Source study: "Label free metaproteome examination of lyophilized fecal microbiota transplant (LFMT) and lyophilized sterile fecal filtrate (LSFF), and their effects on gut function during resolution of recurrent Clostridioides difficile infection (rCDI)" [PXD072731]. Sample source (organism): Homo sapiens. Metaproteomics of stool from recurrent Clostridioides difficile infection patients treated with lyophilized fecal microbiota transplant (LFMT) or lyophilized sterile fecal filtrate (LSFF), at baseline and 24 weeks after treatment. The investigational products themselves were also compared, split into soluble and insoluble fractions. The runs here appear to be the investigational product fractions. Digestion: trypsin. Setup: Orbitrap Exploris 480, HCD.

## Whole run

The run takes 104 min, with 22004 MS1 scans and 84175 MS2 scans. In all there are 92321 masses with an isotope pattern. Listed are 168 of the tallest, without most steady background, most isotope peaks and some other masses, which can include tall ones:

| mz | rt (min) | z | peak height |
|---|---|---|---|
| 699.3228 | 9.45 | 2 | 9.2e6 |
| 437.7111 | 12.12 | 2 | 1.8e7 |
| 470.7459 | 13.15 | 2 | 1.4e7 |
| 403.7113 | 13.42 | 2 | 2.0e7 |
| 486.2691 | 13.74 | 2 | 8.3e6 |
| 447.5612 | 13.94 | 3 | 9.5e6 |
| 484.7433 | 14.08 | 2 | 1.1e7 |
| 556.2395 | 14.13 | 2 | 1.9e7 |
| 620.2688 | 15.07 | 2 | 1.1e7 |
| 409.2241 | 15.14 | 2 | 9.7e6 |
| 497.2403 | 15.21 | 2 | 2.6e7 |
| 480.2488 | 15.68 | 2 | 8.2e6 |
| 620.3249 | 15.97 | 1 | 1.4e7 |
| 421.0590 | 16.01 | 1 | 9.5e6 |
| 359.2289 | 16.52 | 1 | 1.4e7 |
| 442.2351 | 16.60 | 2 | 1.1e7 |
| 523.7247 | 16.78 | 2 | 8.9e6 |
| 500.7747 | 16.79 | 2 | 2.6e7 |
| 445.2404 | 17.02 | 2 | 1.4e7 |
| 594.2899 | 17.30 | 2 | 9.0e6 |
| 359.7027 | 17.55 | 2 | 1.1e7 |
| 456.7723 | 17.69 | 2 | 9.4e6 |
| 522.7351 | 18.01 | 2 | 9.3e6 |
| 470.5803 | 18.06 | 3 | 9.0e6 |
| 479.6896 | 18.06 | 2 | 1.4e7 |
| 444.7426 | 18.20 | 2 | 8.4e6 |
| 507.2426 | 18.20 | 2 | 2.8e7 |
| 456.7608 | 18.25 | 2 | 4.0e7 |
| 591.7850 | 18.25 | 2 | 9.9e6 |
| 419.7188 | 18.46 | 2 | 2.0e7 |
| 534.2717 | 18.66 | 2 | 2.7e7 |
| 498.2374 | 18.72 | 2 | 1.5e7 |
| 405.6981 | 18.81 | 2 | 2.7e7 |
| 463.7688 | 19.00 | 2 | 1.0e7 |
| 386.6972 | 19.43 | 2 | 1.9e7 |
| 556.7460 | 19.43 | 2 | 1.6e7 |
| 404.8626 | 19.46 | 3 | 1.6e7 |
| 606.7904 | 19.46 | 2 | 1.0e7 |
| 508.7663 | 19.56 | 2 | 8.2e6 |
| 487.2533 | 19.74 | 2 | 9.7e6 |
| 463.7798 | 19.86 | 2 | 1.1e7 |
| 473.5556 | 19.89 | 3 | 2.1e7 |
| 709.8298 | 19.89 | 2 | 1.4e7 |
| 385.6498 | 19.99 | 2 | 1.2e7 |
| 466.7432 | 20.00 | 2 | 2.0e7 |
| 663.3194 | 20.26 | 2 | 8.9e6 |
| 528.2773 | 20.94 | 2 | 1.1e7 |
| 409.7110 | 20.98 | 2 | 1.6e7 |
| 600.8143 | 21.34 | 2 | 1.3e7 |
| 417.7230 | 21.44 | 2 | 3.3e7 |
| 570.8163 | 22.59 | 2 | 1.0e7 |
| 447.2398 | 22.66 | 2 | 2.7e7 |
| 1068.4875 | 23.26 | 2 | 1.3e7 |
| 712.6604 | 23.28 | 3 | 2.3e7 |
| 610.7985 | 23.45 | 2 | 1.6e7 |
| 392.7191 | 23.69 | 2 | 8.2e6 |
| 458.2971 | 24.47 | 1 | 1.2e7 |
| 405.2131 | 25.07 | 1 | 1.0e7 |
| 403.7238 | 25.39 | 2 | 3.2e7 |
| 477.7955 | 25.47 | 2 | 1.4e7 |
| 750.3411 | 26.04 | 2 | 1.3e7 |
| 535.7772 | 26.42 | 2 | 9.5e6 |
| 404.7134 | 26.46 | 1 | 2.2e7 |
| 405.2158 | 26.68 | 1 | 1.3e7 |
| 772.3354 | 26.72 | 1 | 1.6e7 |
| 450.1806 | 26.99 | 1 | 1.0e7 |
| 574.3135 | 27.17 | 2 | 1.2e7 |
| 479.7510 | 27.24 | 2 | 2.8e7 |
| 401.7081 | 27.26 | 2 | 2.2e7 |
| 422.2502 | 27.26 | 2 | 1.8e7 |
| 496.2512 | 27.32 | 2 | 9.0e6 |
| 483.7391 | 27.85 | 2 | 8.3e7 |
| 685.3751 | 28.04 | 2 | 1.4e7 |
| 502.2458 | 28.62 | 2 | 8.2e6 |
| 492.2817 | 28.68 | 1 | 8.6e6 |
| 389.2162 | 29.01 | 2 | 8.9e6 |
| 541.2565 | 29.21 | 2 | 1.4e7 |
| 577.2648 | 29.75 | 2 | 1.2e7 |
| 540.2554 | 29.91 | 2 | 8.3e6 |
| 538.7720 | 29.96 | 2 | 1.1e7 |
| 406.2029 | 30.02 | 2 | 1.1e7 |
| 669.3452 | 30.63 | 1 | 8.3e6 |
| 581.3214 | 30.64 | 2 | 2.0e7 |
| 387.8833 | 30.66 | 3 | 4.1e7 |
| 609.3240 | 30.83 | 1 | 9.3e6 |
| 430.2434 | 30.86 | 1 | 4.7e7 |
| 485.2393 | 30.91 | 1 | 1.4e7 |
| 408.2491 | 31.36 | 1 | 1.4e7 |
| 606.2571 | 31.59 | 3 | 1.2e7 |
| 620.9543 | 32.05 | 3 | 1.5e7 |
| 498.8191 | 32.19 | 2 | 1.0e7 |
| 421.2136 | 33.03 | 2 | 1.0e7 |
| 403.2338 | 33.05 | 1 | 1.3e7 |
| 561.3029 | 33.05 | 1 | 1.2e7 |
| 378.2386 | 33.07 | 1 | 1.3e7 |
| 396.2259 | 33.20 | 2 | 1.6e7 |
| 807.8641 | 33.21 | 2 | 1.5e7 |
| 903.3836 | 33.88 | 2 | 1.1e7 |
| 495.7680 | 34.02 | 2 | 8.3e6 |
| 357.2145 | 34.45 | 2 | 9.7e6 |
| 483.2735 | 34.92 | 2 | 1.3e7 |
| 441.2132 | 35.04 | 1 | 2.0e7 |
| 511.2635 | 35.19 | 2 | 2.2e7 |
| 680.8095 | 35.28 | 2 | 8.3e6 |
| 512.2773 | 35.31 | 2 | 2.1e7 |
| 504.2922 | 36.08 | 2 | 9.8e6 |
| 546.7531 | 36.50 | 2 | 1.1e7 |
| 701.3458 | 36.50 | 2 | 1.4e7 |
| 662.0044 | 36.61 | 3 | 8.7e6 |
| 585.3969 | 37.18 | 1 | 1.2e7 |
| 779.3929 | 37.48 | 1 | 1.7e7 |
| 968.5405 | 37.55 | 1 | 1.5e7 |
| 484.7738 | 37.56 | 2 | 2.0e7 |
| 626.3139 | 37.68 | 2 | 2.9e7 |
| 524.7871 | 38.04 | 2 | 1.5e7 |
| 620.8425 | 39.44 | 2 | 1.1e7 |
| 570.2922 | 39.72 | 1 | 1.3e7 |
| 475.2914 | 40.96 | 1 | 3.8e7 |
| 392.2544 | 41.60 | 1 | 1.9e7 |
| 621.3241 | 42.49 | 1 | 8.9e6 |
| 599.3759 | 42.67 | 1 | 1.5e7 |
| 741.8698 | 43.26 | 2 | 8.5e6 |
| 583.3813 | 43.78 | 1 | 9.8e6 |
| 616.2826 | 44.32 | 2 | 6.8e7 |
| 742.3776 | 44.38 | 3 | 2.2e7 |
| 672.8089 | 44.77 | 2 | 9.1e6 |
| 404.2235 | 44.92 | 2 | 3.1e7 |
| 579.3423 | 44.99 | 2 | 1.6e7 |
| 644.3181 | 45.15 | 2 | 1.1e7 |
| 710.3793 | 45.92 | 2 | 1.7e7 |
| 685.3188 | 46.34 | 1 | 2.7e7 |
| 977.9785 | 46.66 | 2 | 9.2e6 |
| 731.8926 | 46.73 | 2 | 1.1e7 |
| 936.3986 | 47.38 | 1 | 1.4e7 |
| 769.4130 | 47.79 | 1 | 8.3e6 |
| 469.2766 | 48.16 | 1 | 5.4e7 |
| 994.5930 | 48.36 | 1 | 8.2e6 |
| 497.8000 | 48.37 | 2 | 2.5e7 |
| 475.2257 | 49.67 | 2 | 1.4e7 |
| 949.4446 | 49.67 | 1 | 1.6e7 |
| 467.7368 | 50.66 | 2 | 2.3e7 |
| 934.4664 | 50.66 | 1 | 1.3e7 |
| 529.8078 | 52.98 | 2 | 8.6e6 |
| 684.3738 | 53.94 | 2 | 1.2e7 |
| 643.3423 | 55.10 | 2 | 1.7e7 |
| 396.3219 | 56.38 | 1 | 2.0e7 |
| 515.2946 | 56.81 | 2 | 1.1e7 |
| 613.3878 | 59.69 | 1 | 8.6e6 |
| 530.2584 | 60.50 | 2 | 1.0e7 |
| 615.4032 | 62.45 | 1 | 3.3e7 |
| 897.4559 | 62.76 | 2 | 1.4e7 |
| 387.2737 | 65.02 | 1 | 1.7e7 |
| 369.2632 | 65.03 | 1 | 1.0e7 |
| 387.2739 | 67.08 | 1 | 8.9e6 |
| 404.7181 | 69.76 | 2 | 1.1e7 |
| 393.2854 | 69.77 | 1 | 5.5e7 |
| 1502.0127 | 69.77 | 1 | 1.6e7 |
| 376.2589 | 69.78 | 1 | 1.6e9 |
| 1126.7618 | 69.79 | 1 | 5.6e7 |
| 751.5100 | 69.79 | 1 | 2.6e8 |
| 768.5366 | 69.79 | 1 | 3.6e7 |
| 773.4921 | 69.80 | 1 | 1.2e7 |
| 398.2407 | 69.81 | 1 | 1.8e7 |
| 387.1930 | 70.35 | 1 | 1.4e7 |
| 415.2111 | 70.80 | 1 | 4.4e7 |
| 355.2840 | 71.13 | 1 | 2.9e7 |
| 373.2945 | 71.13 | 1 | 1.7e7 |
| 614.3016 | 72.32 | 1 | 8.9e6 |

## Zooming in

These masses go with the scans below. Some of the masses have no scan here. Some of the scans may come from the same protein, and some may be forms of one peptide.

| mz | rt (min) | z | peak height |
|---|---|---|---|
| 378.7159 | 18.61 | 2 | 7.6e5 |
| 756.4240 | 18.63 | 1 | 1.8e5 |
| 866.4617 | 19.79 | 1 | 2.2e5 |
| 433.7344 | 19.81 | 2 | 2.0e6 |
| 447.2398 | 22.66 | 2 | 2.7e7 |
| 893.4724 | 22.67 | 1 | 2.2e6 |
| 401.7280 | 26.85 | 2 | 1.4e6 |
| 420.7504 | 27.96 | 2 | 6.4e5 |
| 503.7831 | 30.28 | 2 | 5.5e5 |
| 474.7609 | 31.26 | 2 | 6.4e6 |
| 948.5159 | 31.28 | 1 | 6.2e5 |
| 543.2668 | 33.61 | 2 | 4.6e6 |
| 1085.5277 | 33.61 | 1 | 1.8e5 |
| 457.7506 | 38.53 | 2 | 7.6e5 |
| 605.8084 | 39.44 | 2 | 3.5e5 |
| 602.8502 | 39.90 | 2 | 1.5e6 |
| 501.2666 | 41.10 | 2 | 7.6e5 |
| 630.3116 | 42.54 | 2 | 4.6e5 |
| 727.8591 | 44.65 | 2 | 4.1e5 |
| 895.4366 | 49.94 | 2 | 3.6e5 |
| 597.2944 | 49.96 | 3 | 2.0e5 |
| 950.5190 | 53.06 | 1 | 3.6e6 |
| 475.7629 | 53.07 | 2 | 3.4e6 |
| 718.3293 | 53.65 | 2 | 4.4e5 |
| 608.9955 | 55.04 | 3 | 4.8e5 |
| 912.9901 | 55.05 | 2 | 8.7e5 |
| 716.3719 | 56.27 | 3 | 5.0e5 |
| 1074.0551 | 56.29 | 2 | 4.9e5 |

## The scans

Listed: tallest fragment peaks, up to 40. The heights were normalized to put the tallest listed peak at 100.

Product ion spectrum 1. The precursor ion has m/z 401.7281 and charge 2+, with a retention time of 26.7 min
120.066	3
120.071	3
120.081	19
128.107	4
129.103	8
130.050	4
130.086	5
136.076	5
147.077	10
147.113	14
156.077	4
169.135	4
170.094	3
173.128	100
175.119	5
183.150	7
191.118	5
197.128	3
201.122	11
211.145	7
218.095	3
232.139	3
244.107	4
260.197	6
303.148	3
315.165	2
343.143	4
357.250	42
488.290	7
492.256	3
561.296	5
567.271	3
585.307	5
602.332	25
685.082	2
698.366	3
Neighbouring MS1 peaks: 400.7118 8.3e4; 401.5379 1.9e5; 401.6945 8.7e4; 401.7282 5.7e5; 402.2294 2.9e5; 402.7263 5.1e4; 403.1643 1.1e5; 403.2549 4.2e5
Assignment: LSNMLPK, likely or LSNMPLK, long shot
Marked peaks, assuming the first: 147.11 -> y1, 357.25 -> y3, 488.29 -> y4, 602.33 -> y5, 201.12 -> b2, 315.17 -> b3, 129.10 -> y1-H2O, 130.09 -> y1-NH3, 585.31 -> y5-NH3, 173.13 -> a2, 183.15 -> int. LP-CO, 211.15 -> int. LP

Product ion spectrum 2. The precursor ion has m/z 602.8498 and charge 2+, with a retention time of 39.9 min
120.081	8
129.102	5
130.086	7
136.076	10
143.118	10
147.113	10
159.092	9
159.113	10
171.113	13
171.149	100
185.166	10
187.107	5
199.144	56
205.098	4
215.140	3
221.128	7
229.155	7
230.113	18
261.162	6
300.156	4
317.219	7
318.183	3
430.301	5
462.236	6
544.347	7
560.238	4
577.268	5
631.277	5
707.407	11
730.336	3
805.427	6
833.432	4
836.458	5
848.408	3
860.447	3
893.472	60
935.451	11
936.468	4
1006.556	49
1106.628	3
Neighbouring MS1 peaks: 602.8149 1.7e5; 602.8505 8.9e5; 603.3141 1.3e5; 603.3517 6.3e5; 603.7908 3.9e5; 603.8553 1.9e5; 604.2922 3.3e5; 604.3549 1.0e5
Assignment: VVLGEYNLAVK, near certain
Marked peaks: 147.11 -> y1, 317.22 -> y3, 430.30 -> y4, 544.35 -> y5, 707.41 -> y6, 836.46 -> y7, 893.47 -> y8, 1006.56 -> y9, 199.14 -> b2, 129.10 -> y1-H2O, 130.09 -> y1-NH3, 229.16 -> y2-NH3, 171.15 -> a2, 143.12 -> int. LG-CO, 171.11 -> int. LG, 300.16 -> int. LGE, 462.24 -> int. YNLA, 136.08 -> imm Y

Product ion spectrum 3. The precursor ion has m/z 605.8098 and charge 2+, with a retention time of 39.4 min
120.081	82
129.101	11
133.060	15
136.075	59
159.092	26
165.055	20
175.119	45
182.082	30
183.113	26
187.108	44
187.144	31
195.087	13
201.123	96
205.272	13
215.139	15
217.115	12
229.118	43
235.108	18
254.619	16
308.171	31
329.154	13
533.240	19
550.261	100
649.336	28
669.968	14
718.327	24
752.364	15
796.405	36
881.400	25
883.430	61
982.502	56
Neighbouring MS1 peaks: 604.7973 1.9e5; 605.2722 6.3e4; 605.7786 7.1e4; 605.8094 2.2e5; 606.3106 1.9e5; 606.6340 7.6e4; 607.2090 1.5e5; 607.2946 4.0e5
Assignment: EVVSFVPYDR, near certain
Marked peaks: 175.12 -> y1, 550.26 -> y4, 649.34 -> y5, 796.41 -> y6, 883.43 -> y7, 982.50 -> y8, 229.12 -> b2, 533.24 -> y4-NH3, 201.12 -> a2, 187.11 -> int. VS, 235.11 -> int. SF, 120.08 -> imm F, 136.08 -> imm Y

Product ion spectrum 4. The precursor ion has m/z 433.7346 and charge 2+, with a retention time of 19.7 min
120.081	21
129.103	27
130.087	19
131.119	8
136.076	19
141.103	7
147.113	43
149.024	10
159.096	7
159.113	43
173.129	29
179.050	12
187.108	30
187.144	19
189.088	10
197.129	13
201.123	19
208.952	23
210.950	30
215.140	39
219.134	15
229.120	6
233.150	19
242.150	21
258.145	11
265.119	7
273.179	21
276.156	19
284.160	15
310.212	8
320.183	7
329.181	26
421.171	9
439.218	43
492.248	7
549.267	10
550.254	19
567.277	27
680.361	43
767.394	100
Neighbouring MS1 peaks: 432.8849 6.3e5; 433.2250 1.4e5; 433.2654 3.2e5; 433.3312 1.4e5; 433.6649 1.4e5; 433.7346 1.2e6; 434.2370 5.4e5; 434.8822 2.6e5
Assignment: VSLQYEK, near certain
Marked peaks: 147.11 -> y1, 276.16 -> y2, 439.22 -> y3, 567.28 -> y4, 680.36 -> y5, 767.39 -> y6, 187.11 -> b2, 129.10 -> y1-H2O, 130.09 -> y1-NH3, 258.15 -> y2-H2O, 549.27 -> y4-H2O, 550.25 -> y4-NH3, 159.11 -> a2, 173.13 -> int. SL-CO, 201.12 -> int. SL, 242.15 -> int. LQ, 329.18 -> int. SLQ, 421.17 -> int. QYE, 492.25 -> int. SLQY, 136.08 -> imm Y

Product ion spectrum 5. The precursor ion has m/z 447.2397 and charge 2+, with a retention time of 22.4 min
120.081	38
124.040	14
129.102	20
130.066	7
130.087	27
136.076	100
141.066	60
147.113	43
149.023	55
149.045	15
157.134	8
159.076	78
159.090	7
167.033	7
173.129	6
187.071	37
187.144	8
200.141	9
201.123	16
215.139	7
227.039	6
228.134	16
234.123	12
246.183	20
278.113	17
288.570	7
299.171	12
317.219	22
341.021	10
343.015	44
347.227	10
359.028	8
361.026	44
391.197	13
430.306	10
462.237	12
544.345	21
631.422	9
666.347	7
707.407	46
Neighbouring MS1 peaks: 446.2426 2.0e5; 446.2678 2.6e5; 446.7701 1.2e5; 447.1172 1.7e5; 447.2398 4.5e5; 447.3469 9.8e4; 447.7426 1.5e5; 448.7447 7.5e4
Relative to scan 2, the neutral mass is about 311.22 Da lighter. Recurring here: scan 2's y1, y3, y4, y5 and y6.
Assignment: GEYNLAVK, near certain
Marked peaks: 147.11 -> y1, 246.18 -> y2, 317.22 -> y3, 430.31 -> y4, 544.35 -> y5, 707.41 -> y6, 187.07 -> b2, 129.10 -> y1-H2O, 130.09 -> y1-NH3, 159.08 -> a2, 200.14 -> int. NL-CO, 228.13 -> int. NL, 278.11 -> int. YN, 299.17 -> int. NLA, 391.20 -> int. YNL, 462.24 -> int. YNLA, 136.08 -> imm Y

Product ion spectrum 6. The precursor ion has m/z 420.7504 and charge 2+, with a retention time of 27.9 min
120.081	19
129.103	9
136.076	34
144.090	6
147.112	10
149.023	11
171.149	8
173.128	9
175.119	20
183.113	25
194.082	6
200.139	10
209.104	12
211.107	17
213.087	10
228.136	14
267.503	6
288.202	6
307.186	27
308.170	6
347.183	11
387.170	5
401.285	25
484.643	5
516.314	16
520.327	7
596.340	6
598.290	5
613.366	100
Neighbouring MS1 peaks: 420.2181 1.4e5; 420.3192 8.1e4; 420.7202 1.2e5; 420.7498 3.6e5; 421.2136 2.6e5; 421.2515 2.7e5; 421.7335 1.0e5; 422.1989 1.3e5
Assignment: LNPDLIR, near certain
Marked peaks: 175.12 -> y1, 288.20 -> y2, 401.29 -> y3, 516.31 -> y4, 613.37 -> y5, 307.19 -> y5^2+, 228.14 -> b2, 596.34 -> y5-NH3, 211.11 -> b2-NH3, 200.14 -> a2, 213.09 -> int. PD

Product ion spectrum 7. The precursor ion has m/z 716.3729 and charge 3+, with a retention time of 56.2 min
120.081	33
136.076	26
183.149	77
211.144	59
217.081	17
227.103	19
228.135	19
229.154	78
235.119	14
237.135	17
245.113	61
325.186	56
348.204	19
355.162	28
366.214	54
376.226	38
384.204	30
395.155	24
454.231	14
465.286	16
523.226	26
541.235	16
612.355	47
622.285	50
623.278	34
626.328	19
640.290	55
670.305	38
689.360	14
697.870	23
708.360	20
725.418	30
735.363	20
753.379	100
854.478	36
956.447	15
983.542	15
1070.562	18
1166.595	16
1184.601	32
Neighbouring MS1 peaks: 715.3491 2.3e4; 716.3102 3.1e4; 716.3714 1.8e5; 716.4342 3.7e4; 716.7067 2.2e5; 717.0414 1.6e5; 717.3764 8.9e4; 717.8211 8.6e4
Assignment: EGPEQVIPINSEELFVHPL, near certain
Marked peaks: 229.15 -> y2, 366.21 -> y3, 465.29 -> y4, 612.36 -> y5, 854.48 -> y7, 1070.56 -> y9, 1184.60 -> y10, 697.87 -> y12^2+, 541.24 -> b5, 640.29 -> b6, 753.38 -> b7, 211.14 -> y2-H2O, 348.20 -> y3-H2O, 1166.60 -> y10-H2O, 689.36 -> y12-NH3^2+, 395.16 -> b4-H2O, 622.29 -> b6-H2O, 623.28 -> b6-NH3, 735.36 -> b7-H2O, 217.08 -> int. SE, 227.10 -> int. PE, 228.14 -> int. QV, 235.12 -> int. HP, 237.14 -> int. VH, 325.19 -> int. PIN, 355.16 -> int. PEQ, 384.20 -> int. FVH, 454.23 -> int. PEQV, 670.31 -> int. PINSEE, 120.08 -> imm F

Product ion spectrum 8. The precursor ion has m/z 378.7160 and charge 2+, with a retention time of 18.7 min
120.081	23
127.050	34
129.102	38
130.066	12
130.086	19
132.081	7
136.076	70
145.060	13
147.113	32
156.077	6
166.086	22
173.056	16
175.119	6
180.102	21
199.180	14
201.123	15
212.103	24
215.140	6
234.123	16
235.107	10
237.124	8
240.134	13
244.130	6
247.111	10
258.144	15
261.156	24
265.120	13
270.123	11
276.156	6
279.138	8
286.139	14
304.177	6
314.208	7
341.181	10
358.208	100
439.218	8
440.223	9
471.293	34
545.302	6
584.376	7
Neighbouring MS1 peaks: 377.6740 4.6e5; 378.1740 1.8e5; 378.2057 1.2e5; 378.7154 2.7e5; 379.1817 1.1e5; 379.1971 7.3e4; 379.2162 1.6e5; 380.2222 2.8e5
Assignment: GDILPNK, near certain
Marked peaks: 147.11 -> y1, 261.16 -> y2, 358.21 -> y3, 471.29 -> y4, 584.38 -> y5, 173.06 -> b2, 286.14 -> b3, 129.10 -> y1-H2O, 130.09 -> y1-NH3, 244.13 -> y2-NH3, 341.18 -> y3-NH3, 145.06 -> a2, 258.14 -> a3, 212.10 -> int. PN

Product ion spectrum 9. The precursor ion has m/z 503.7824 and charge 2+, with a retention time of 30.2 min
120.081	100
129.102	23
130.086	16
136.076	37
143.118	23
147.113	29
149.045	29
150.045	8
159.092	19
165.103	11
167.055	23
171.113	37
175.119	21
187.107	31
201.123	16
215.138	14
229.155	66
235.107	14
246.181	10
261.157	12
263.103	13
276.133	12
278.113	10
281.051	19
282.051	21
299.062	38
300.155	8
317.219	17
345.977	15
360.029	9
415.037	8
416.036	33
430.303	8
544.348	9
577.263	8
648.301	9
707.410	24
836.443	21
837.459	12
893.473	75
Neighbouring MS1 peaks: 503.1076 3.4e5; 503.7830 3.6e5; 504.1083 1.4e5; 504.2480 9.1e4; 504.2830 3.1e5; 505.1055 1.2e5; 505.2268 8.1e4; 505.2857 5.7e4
Compared with scan 5, this peptide measures about 113.09 Da heavier. Shared peaks include scan 5's y1, y2, y3, y4, y5 and y6. Moved by the same mass: scan 5's b2 to 300.16 (b3 here).
Assignment: LGEYNLAVK, near certain
Marked peaks: 147.11 -> y1, 246.18 -> y2, 317.22 -> y3, 430.30 -> y4, 544.35 -> y5, 707.41 -> y6, 893.47 -> y8, 171.11 -> b2, 300.16 -> b3, 577.26 -> b5, 129.10 -> y1-H2O, 130.09 -> y1-NH3, 229.16 -> y2-NH3, 143.12 -> a2, 278.11 -> int. YN, 136.08 -> imm Y

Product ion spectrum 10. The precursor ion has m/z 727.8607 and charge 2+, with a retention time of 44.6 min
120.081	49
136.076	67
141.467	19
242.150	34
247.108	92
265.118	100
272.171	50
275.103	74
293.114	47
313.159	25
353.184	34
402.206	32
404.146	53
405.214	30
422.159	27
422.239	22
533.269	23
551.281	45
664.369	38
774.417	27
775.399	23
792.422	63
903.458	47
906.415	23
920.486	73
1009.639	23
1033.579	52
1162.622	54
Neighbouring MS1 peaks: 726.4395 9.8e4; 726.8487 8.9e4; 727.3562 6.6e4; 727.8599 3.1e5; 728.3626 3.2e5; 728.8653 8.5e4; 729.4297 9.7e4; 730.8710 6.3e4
Assignment: EYELQQLEQFK, near certain
Marked peaks: 422.24 -> y3, 551.28 -> y4, 664.37 -> y5, 792.42 -> y6, 920.49 -> y7, 1033.58 -> y8, 1162.62 -> y9, 293.11 -> b2, 422.16 -> b3, 405.21 -> y3-NH3, 533.27 -> y4-H2O, 774.42 -> y6-H2O, 775.40 -> y6-NH3, 903.46 -> y7-NH3, 275.10 -> b2-H2O, 404.15 -> b3-H2O, 265.12 -> a2, 242.15 -> int. LQ, 120.08 -> imm F, 136.08 -> imm Y

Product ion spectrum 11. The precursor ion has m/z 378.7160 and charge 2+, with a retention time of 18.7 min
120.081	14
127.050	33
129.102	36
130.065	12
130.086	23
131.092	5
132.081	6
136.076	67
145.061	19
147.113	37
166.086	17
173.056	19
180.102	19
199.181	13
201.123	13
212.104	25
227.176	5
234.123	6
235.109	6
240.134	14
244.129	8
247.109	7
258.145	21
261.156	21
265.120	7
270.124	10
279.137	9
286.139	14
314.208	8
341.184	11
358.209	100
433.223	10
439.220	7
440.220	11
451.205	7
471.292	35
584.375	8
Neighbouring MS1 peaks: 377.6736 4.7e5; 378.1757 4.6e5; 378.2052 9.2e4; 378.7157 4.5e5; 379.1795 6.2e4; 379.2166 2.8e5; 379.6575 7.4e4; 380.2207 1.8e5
The same precursor as scan 8 and at about the same time. The peaks in common include that scan's b2, b3, y1, y2, y3, y4 and y5.
Assignment: GDILPNK, near certain
Marked peaks: 147.11 -> y1, 261.16 -> y2, 358.21 -> y3, 471.29 -> y4, 584.38 -> y5, 173.06 -> b2, 286.14 -> b3, 129.10 -> y1-H2O, 130.09 -> y1-NH3, 244.13 -> y2-NH3, 341.18 -> y3-NH3, 145.06 -> a2, 258.15 -> a3, 199.18 -> int. IL-CO, 212.10 -> int. PN, 227.18 -> int. IL, 131.09 -> y1-NH3 M+1

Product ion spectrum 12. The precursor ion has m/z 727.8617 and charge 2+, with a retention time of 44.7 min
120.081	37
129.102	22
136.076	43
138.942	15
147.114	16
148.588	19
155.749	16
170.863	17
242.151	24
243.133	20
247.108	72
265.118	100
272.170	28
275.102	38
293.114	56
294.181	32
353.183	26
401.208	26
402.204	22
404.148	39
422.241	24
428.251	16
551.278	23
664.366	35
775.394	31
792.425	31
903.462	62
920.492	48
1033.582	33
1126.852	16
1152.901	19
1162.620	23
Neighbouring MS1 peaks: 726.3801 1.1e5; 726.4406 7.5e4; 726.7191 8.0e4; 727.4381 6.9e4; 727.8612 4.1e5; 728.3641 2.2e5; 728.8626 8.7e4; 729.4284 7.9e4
The same precursor as scan 10 and at about the same time. Recurring here: that scan's b2, y3, y4, y5, y6, y7, y8 and y9.
Assignment: EYELQQLEQFK, near certain
Marked peaks: 147.11 -> y1, 294.18 -> y2, 422.24 -> y3, 551.28 -> y4, 664.37 -> y5, 792.43 -> y6, 920.49 -> y7, 1033.58 -> y8, 1162.62 -> y9, 293.11 -> b2, 129.10 -> y1-H2O, 775.39 -> y6-NH3, 903.46 -> y7-NH3, 275.10 -> b2-H2O, 404.15 -> b3-H2O, 265.12 -> a2, 242.15 -> int. LQ, 243.13 -> int. EL, 120.08 -> imm F, 136.08 -> imm Y

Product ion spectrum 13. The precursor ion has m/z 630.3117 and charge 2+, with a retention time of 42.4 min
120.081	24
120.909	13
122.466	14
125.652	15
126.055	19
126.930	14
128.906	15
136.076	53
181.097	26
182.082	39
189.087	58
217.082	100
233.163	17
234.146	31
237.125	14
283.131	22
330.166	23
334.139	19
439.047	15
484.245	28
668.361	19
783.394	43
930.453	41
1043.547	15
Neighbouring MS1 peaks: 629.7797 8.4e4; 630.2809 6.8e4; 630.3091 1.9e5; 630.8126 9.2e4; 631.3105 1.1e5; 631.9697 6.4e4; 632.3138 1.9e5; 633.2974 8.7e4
Assignment: SELFDAISYSK, near certain
Marked peaks: 234.15 -> y2, 484.25 -> y4, 668.36 -> y6, 783.39 -> y7, 930.45 -> y8, 1043.55 -> y9, 217.08 -> b2, 330.17 -> b3, 189.09 -> a2, 334.14 -> int. FDA, 120.08 -> imm F, 136.08 -> imm Y

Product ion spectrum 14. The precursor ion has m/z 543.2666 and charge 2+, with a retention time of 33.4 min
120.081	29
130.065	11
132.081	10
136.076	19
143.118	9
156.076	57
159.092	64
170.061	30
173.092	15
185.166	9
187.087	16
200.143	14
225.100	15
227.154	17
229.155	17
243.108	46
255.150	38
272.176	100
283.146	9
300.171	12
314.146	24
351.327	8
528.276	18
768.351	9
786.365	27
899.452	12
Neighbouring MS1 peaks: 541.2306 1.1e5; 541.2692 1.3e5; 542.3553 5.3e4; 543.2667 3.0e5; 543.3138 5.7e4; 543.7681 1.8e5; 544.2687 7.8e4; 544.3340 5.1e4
Assignment: WIEETIASH, near certain
Marked peaks: 156.08 -> y1, 243.11 -> y2, 314.15 -> y3, 528.28 -> y5, 786.37 -> y7, 899.45 -> y8, 300.17 -> b2, 225.10 -> y2-H2O, 768.35 -> y7-H2O, 272.18 -> a2, 159.09 -> imm W

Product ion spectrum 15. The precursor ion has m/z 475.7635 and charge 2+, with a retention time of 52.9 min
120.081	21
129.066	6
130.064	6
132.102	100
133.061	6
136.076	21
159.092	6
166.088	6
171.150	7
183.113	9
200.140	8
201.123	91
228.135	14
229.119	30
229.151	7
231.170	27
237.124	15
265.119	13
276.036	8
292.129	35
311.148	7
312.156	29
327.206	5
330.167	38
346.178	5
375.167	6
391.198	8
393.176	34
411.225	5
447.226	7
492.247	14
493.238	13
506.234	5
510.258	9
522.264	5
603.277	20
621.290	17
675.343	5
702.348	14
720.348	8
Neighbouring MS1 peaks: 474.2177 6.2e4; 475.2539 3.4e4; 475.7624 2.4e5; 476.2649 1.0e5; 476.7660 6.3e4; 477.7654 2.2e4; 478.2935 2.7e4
Assignment: DLTYQVVL, near certain
Marked peaks: 132.10 -> y1, 231.17 -> y2, 229.12 -> b2, 330.17 -> b3, 621.29 -> b5, 720.35 -> b6, 312.16 -> b3-H2O, 603.28 -> b5-H2O, 702.35 -> b6-H2O, 201.12 -> a2, 200.14 -> int. QV-CO, 228.14 -> int. QV, 237.12 -> int. TY-CO, 265.12 -> int. TY, 292.13 -> int. YQ, 375.17 -> int. TYQ-H2O, 391.20 -> int. YQV, 393.18 -> int. TYQ, 492.25 -> int. TYQV, 136.08 -> imm Y

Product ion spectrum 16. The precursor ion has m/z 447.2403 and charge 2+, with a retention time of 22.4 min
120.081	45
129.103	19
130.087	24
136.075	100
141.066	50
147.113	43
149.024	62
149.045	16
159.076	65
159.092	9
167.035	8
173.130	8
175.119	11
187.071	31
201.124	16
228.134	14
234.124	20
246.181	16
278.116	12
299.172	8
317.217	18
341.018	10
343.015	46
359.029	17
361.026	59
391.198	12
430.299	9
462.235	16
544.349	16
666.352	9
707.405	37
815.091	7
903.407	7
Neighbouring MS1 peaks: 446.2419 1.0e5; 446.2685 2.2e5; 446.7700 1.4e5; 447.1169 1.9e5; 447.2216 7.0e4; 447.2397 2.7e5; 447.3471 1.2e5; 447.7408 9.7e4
Same precursor as scan 5 and at about the same time. Shared peaks include scan 5's b2, y1, y2, y3, y4, y5 and y6.
Assignment: GEYNLAVK, near certain
Marked peaks: 147.11 -> y1, 246.18 -> y2, 317.22 -> y3, 430.30 -> y4, 544.35 -> y5, 707.41 -> y6, 187.07 -> b2, 129.10 -> y1-H2O, 130.09 -> y1-NH3, 159.08 -> a2, 228.13 -> int. NL, 278.12 -> int. YN, 299.17 -> int. NLA, 391.20 -> int. YNL, 462.24 -> int. YNLA, 136.08 -> imm Y

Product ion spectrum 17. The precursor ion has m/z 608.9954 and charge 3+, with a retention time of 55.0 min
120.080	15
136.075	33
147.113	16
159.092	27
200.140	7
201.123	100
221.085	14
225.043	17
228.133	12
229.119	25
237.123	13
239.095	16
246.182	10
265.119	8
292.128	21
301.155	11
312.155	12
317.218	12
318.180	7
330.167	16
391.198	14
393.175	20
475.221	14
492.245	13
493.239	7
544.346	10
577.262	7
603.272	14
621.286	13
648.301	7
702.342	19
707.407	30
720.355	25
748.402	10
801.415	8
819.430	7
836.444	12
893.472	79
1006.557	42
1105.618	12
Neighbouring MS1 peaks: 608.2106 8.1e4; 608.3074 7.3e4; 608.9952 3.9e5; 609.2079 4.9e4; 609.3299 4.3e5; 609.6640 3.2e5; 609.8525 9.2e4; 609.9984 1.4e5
Against scan 2, this peptide measures about 620.28 Da heavier. The peaks in common include scan 2's y1, y3, y5, y6, y7, y8 and y9. Moved by the same mass: that scan's b2 to 819.43 (b7 here).
Assignment: DLTYQVVLGEYNLAVK, near certain
Marked peaks: 147.11 -> y1, 246.18 -> y2, 317.22 -> y3, 544.35 -> y5, 707.41 -> y6, 836.44 -> y7, 893.47 -> y8, 1006.56 -> y9, 1105.62 -> y10, 748.40 -> y13^2+, 229.12 -> b2, 330.17 -> b3, 621.29 -> b5, 720.36 -> b6, 819.43 -> b7, 312.16 -> b3-H2O, 475.22 -> b4-H2O, 603.27 -> b5-H2O, 702.34 -> b6-H2O, 801.42 -> b7-H2O, 201.12 -> a2, 200.14 -> int. QV-CO, 228.13 -> int. QV, 237.12 -> int. TY-CO, 265.12 -> int. TY, 292.13 -> int. YQ, 391.20 -> int. YQV, 393.18 -> int. TYQ, 492.25 -> int. TYQV, 136.08 -> imm Y

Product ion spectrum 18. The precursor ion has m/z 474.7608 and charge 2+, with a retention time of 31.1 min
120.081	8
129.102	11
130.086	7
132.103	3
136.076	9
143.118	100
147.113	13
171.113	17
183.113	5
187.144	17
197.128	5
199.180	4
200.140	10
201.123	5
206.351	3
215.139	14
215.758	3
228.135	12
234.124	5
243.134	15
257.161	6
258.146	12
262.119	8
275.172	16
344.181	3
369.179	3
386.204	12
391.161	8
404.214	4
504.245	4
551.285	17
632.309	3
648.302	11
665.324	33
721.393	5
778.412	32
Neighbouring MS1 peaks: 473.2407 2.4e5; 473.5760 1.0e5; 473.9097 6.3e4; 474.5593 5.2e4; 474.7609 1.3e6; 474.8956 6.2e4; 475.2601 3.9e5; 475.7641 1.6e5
Assignment: GIINFEQK, near certain
Marked peaks: 147.11 -> y1, 275.17 -> y2, 404.21 -> y3, 551.29 -> y4, 665.32 -> y5, 778.41 -> y6, 171.11 -> b2, 129.10 -> y1-H2O, 130.09 -> y1-NH3, 257.16 -> y2-H2O, 258.15 -> y2-NH3, 386.20 -> y3-H2O, 648.30 -> y5-NH3, 143.12 -> a2, 200.14 -> int. IN-CO, 228.14 -> int. IN, 234.12 -> int. NF-CO, 262.12 -> int. NF, 391.16 -> int. NFE, 504.25 -> int. INFE, 120.08 -> imm F

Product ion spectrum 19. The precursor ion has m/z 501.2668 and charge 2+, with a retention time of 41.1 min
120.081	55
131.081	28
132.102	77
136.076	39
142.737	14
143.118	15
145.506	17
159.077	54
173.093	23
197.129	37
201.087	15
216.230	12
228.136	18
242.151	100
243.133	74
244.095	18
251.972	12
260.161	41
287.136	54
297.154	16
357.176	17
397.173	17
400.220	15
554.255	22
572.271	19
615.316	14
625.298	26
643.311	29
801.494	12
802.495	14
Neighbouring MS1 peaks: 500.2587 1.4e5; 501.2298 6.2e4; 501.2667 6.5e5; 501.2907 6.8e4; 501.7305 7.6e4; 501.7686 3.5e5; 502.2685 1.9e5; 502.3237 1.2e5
Assignment: SAQLGDAVQL, near certain
Marked peaks: 132.10 -> y1, 260.16 -> y2, 159.08 -> b2, 287.14 -> b3, 400.22 -> b4, 572.27 -> b6, 643.31 -> b7, 242.15 -> y2-H2O, 243.13 -> y2-NH3, 554.26 -> b6-H2O, 625.30 -> b7-H2O, 131.08 -> a2, 615.32 -> a7, 228.14 -> int. VQ, 244.10 -> int. GDA, 357.18 -> int. LGDA

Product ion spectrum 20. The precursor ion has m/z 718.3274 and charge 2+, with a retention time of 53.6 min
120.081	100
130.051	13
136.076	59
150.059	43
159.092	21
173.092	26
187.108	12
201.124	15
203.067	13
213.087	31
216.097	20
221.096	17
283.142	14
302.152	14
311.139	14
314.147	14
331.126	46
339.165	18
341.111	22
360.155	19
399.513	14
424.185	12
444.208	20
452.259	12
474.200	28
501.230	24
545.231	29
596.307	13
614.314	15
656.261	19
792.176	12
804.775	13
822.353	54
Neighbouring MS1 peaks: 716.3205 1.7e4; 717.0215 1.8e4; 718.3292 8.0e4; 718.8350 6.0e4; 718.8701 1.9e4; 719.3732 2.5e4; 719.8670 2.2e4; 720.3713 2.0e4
Assignment: SDQIGLPDFNAGAM, near certain
Marked peaks: 150.06 -> y1, 221.10 -> y2, 822.35 -> y8, 203.07 -> b2, 331.13 -> b3, 444.21 -> b4, 501.23 -> b5, 614.31 -> b6, 596.31 -> b6-H2O, 213.09 -> int. PD, 314.15 -> int. NAGA, 360.16 -> int. PDF, 474.20 -> int. PDFN, 120.08 -> imm F

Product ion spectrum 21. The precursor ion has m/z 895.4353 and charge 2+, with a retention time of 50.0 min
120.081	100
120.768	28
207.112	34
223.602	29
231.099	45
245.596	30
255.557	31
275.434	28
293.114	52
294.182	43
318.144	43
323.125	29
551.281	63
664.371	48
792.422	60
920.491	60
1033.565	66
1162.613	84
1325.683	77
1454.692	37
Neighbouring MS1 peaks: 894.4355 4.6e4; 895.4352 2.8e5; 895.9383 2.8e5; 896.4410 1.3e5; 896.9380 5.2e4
Relative to scan 12, the neutral mass is about 335.15 Da heavier. The peaks in common include that scan's y2, y4, y5, y6, y7, y8 and y9.
Assignment: FSTEYELQQLEQFK, near certain
Marked peaks: 294.18 -> y2, 551.28 -> y4, 664.37 -> y5, 792.42 -> y6, 920.49 -> y7, 1033.57 -> y8, 1162.61 -> y9, 1325.68 -> y10, 1454.69 -> y11, 318.14 -> b3-H2O, 207.11 -> a2, 231.10 -> int. TE, 293.11 -> int. EY, 120.08 -> imm F

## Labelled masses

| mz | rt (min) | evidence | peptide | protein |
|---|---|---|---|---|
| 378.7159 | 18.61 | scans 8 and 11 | GDILPNK | CELA3A |
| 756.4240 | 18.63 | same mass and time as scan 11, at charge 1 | GDILPNK | CELA3A |
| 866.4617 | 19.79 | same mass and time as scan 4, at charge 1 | VSLQYEK | CELA3A (or a close relative) |
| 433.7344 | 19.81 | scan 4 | VSLQYEK | CELA3A (or a close relative) |
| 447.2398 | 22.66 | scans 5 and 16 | GEYNLAVK | CELA3A |
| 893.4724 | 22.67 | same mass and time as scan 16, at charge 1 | GEYNLAVK | CELA3A |
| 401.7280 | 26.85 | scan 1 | LSNMLPK (uncertain) | ANPEP, if the peptide is right |
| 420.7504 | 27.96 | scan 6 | LNPDLIR | ANPEP |
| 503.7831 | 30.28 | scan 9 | LGEYNLAVK | CELA3A |
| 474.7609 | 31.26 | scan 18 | GIINFEQK | SOD1 |
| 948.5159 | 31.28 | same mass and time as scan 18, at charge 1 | GIINFEQK | SOD1 |
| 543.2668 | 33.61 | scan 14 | WIEETIASH | CELA3A (or a close relative) |
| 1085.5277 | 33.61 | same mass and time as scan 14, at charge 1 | WIEETIASH | CELA3A (or a close relative) |
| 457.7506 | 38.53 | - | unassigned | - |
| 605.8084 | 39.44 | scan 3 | EVVSFVPYDR | XPNPEP2 |
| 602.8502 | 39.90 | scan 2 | VVLGEYNLAVK | CELA3A |
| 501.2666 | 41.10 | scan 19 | SAQLGDAVQL | CELA3A (or a close relative) |
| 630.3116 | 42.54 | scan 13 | SELFDAISYSK | ANPEP |
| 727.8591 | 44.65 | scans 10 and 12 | EYELQQLEQFK | ANPEP |
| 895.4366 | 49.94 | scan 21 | FSTEYELQQLEQFK | ANPEP |
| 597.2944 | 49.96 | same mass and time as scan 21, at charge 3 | FSTEYELQQLEQFK | ANPEP |
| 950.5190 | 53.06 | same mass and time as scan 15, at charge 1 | DLTYQVVL | CELA3A |
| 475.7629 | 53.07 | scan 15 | DLTYQVVL | CELA3A |
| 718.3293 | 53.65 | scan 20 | SDQIGLPDFNAGAM | ANPEP |
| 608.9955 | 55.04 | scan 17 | DLTYQVVLGEYNLAVK | CELA3A |
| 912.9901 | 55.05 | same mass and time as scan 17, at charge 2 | DLTYQVVLGEYNLAVK | CELA3A |
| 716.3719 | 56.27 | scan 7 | EGPEQVIPINSEELFVHPL | CELA3A |
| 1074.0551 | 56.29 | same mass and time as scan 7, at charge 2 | EGPEQVIPINSEELFVHPL | CELA3A |

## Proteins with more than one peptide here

- Scans 2, 4, 5, 7, 8, 9, 11, 14, 15, 16, 17 and 19: 10 peptides of Chymotrypsin-like elastase family member 3A (CELA3A, P09093). These scans cover residues 44-50, 78-112, 132-141, 148-154 and 262-270 of its 270 residues. 3 of the peptides could also come from a close relative.
- Scans 6, 10, 12, 13, 20 and 21: 5 peptides of Aminopeptidase N (ANPEP, P15144). These scans cover residues 341-354, 469-479, 849-855 and 909-922 of its 967 residues. Scan 1 may belong here too.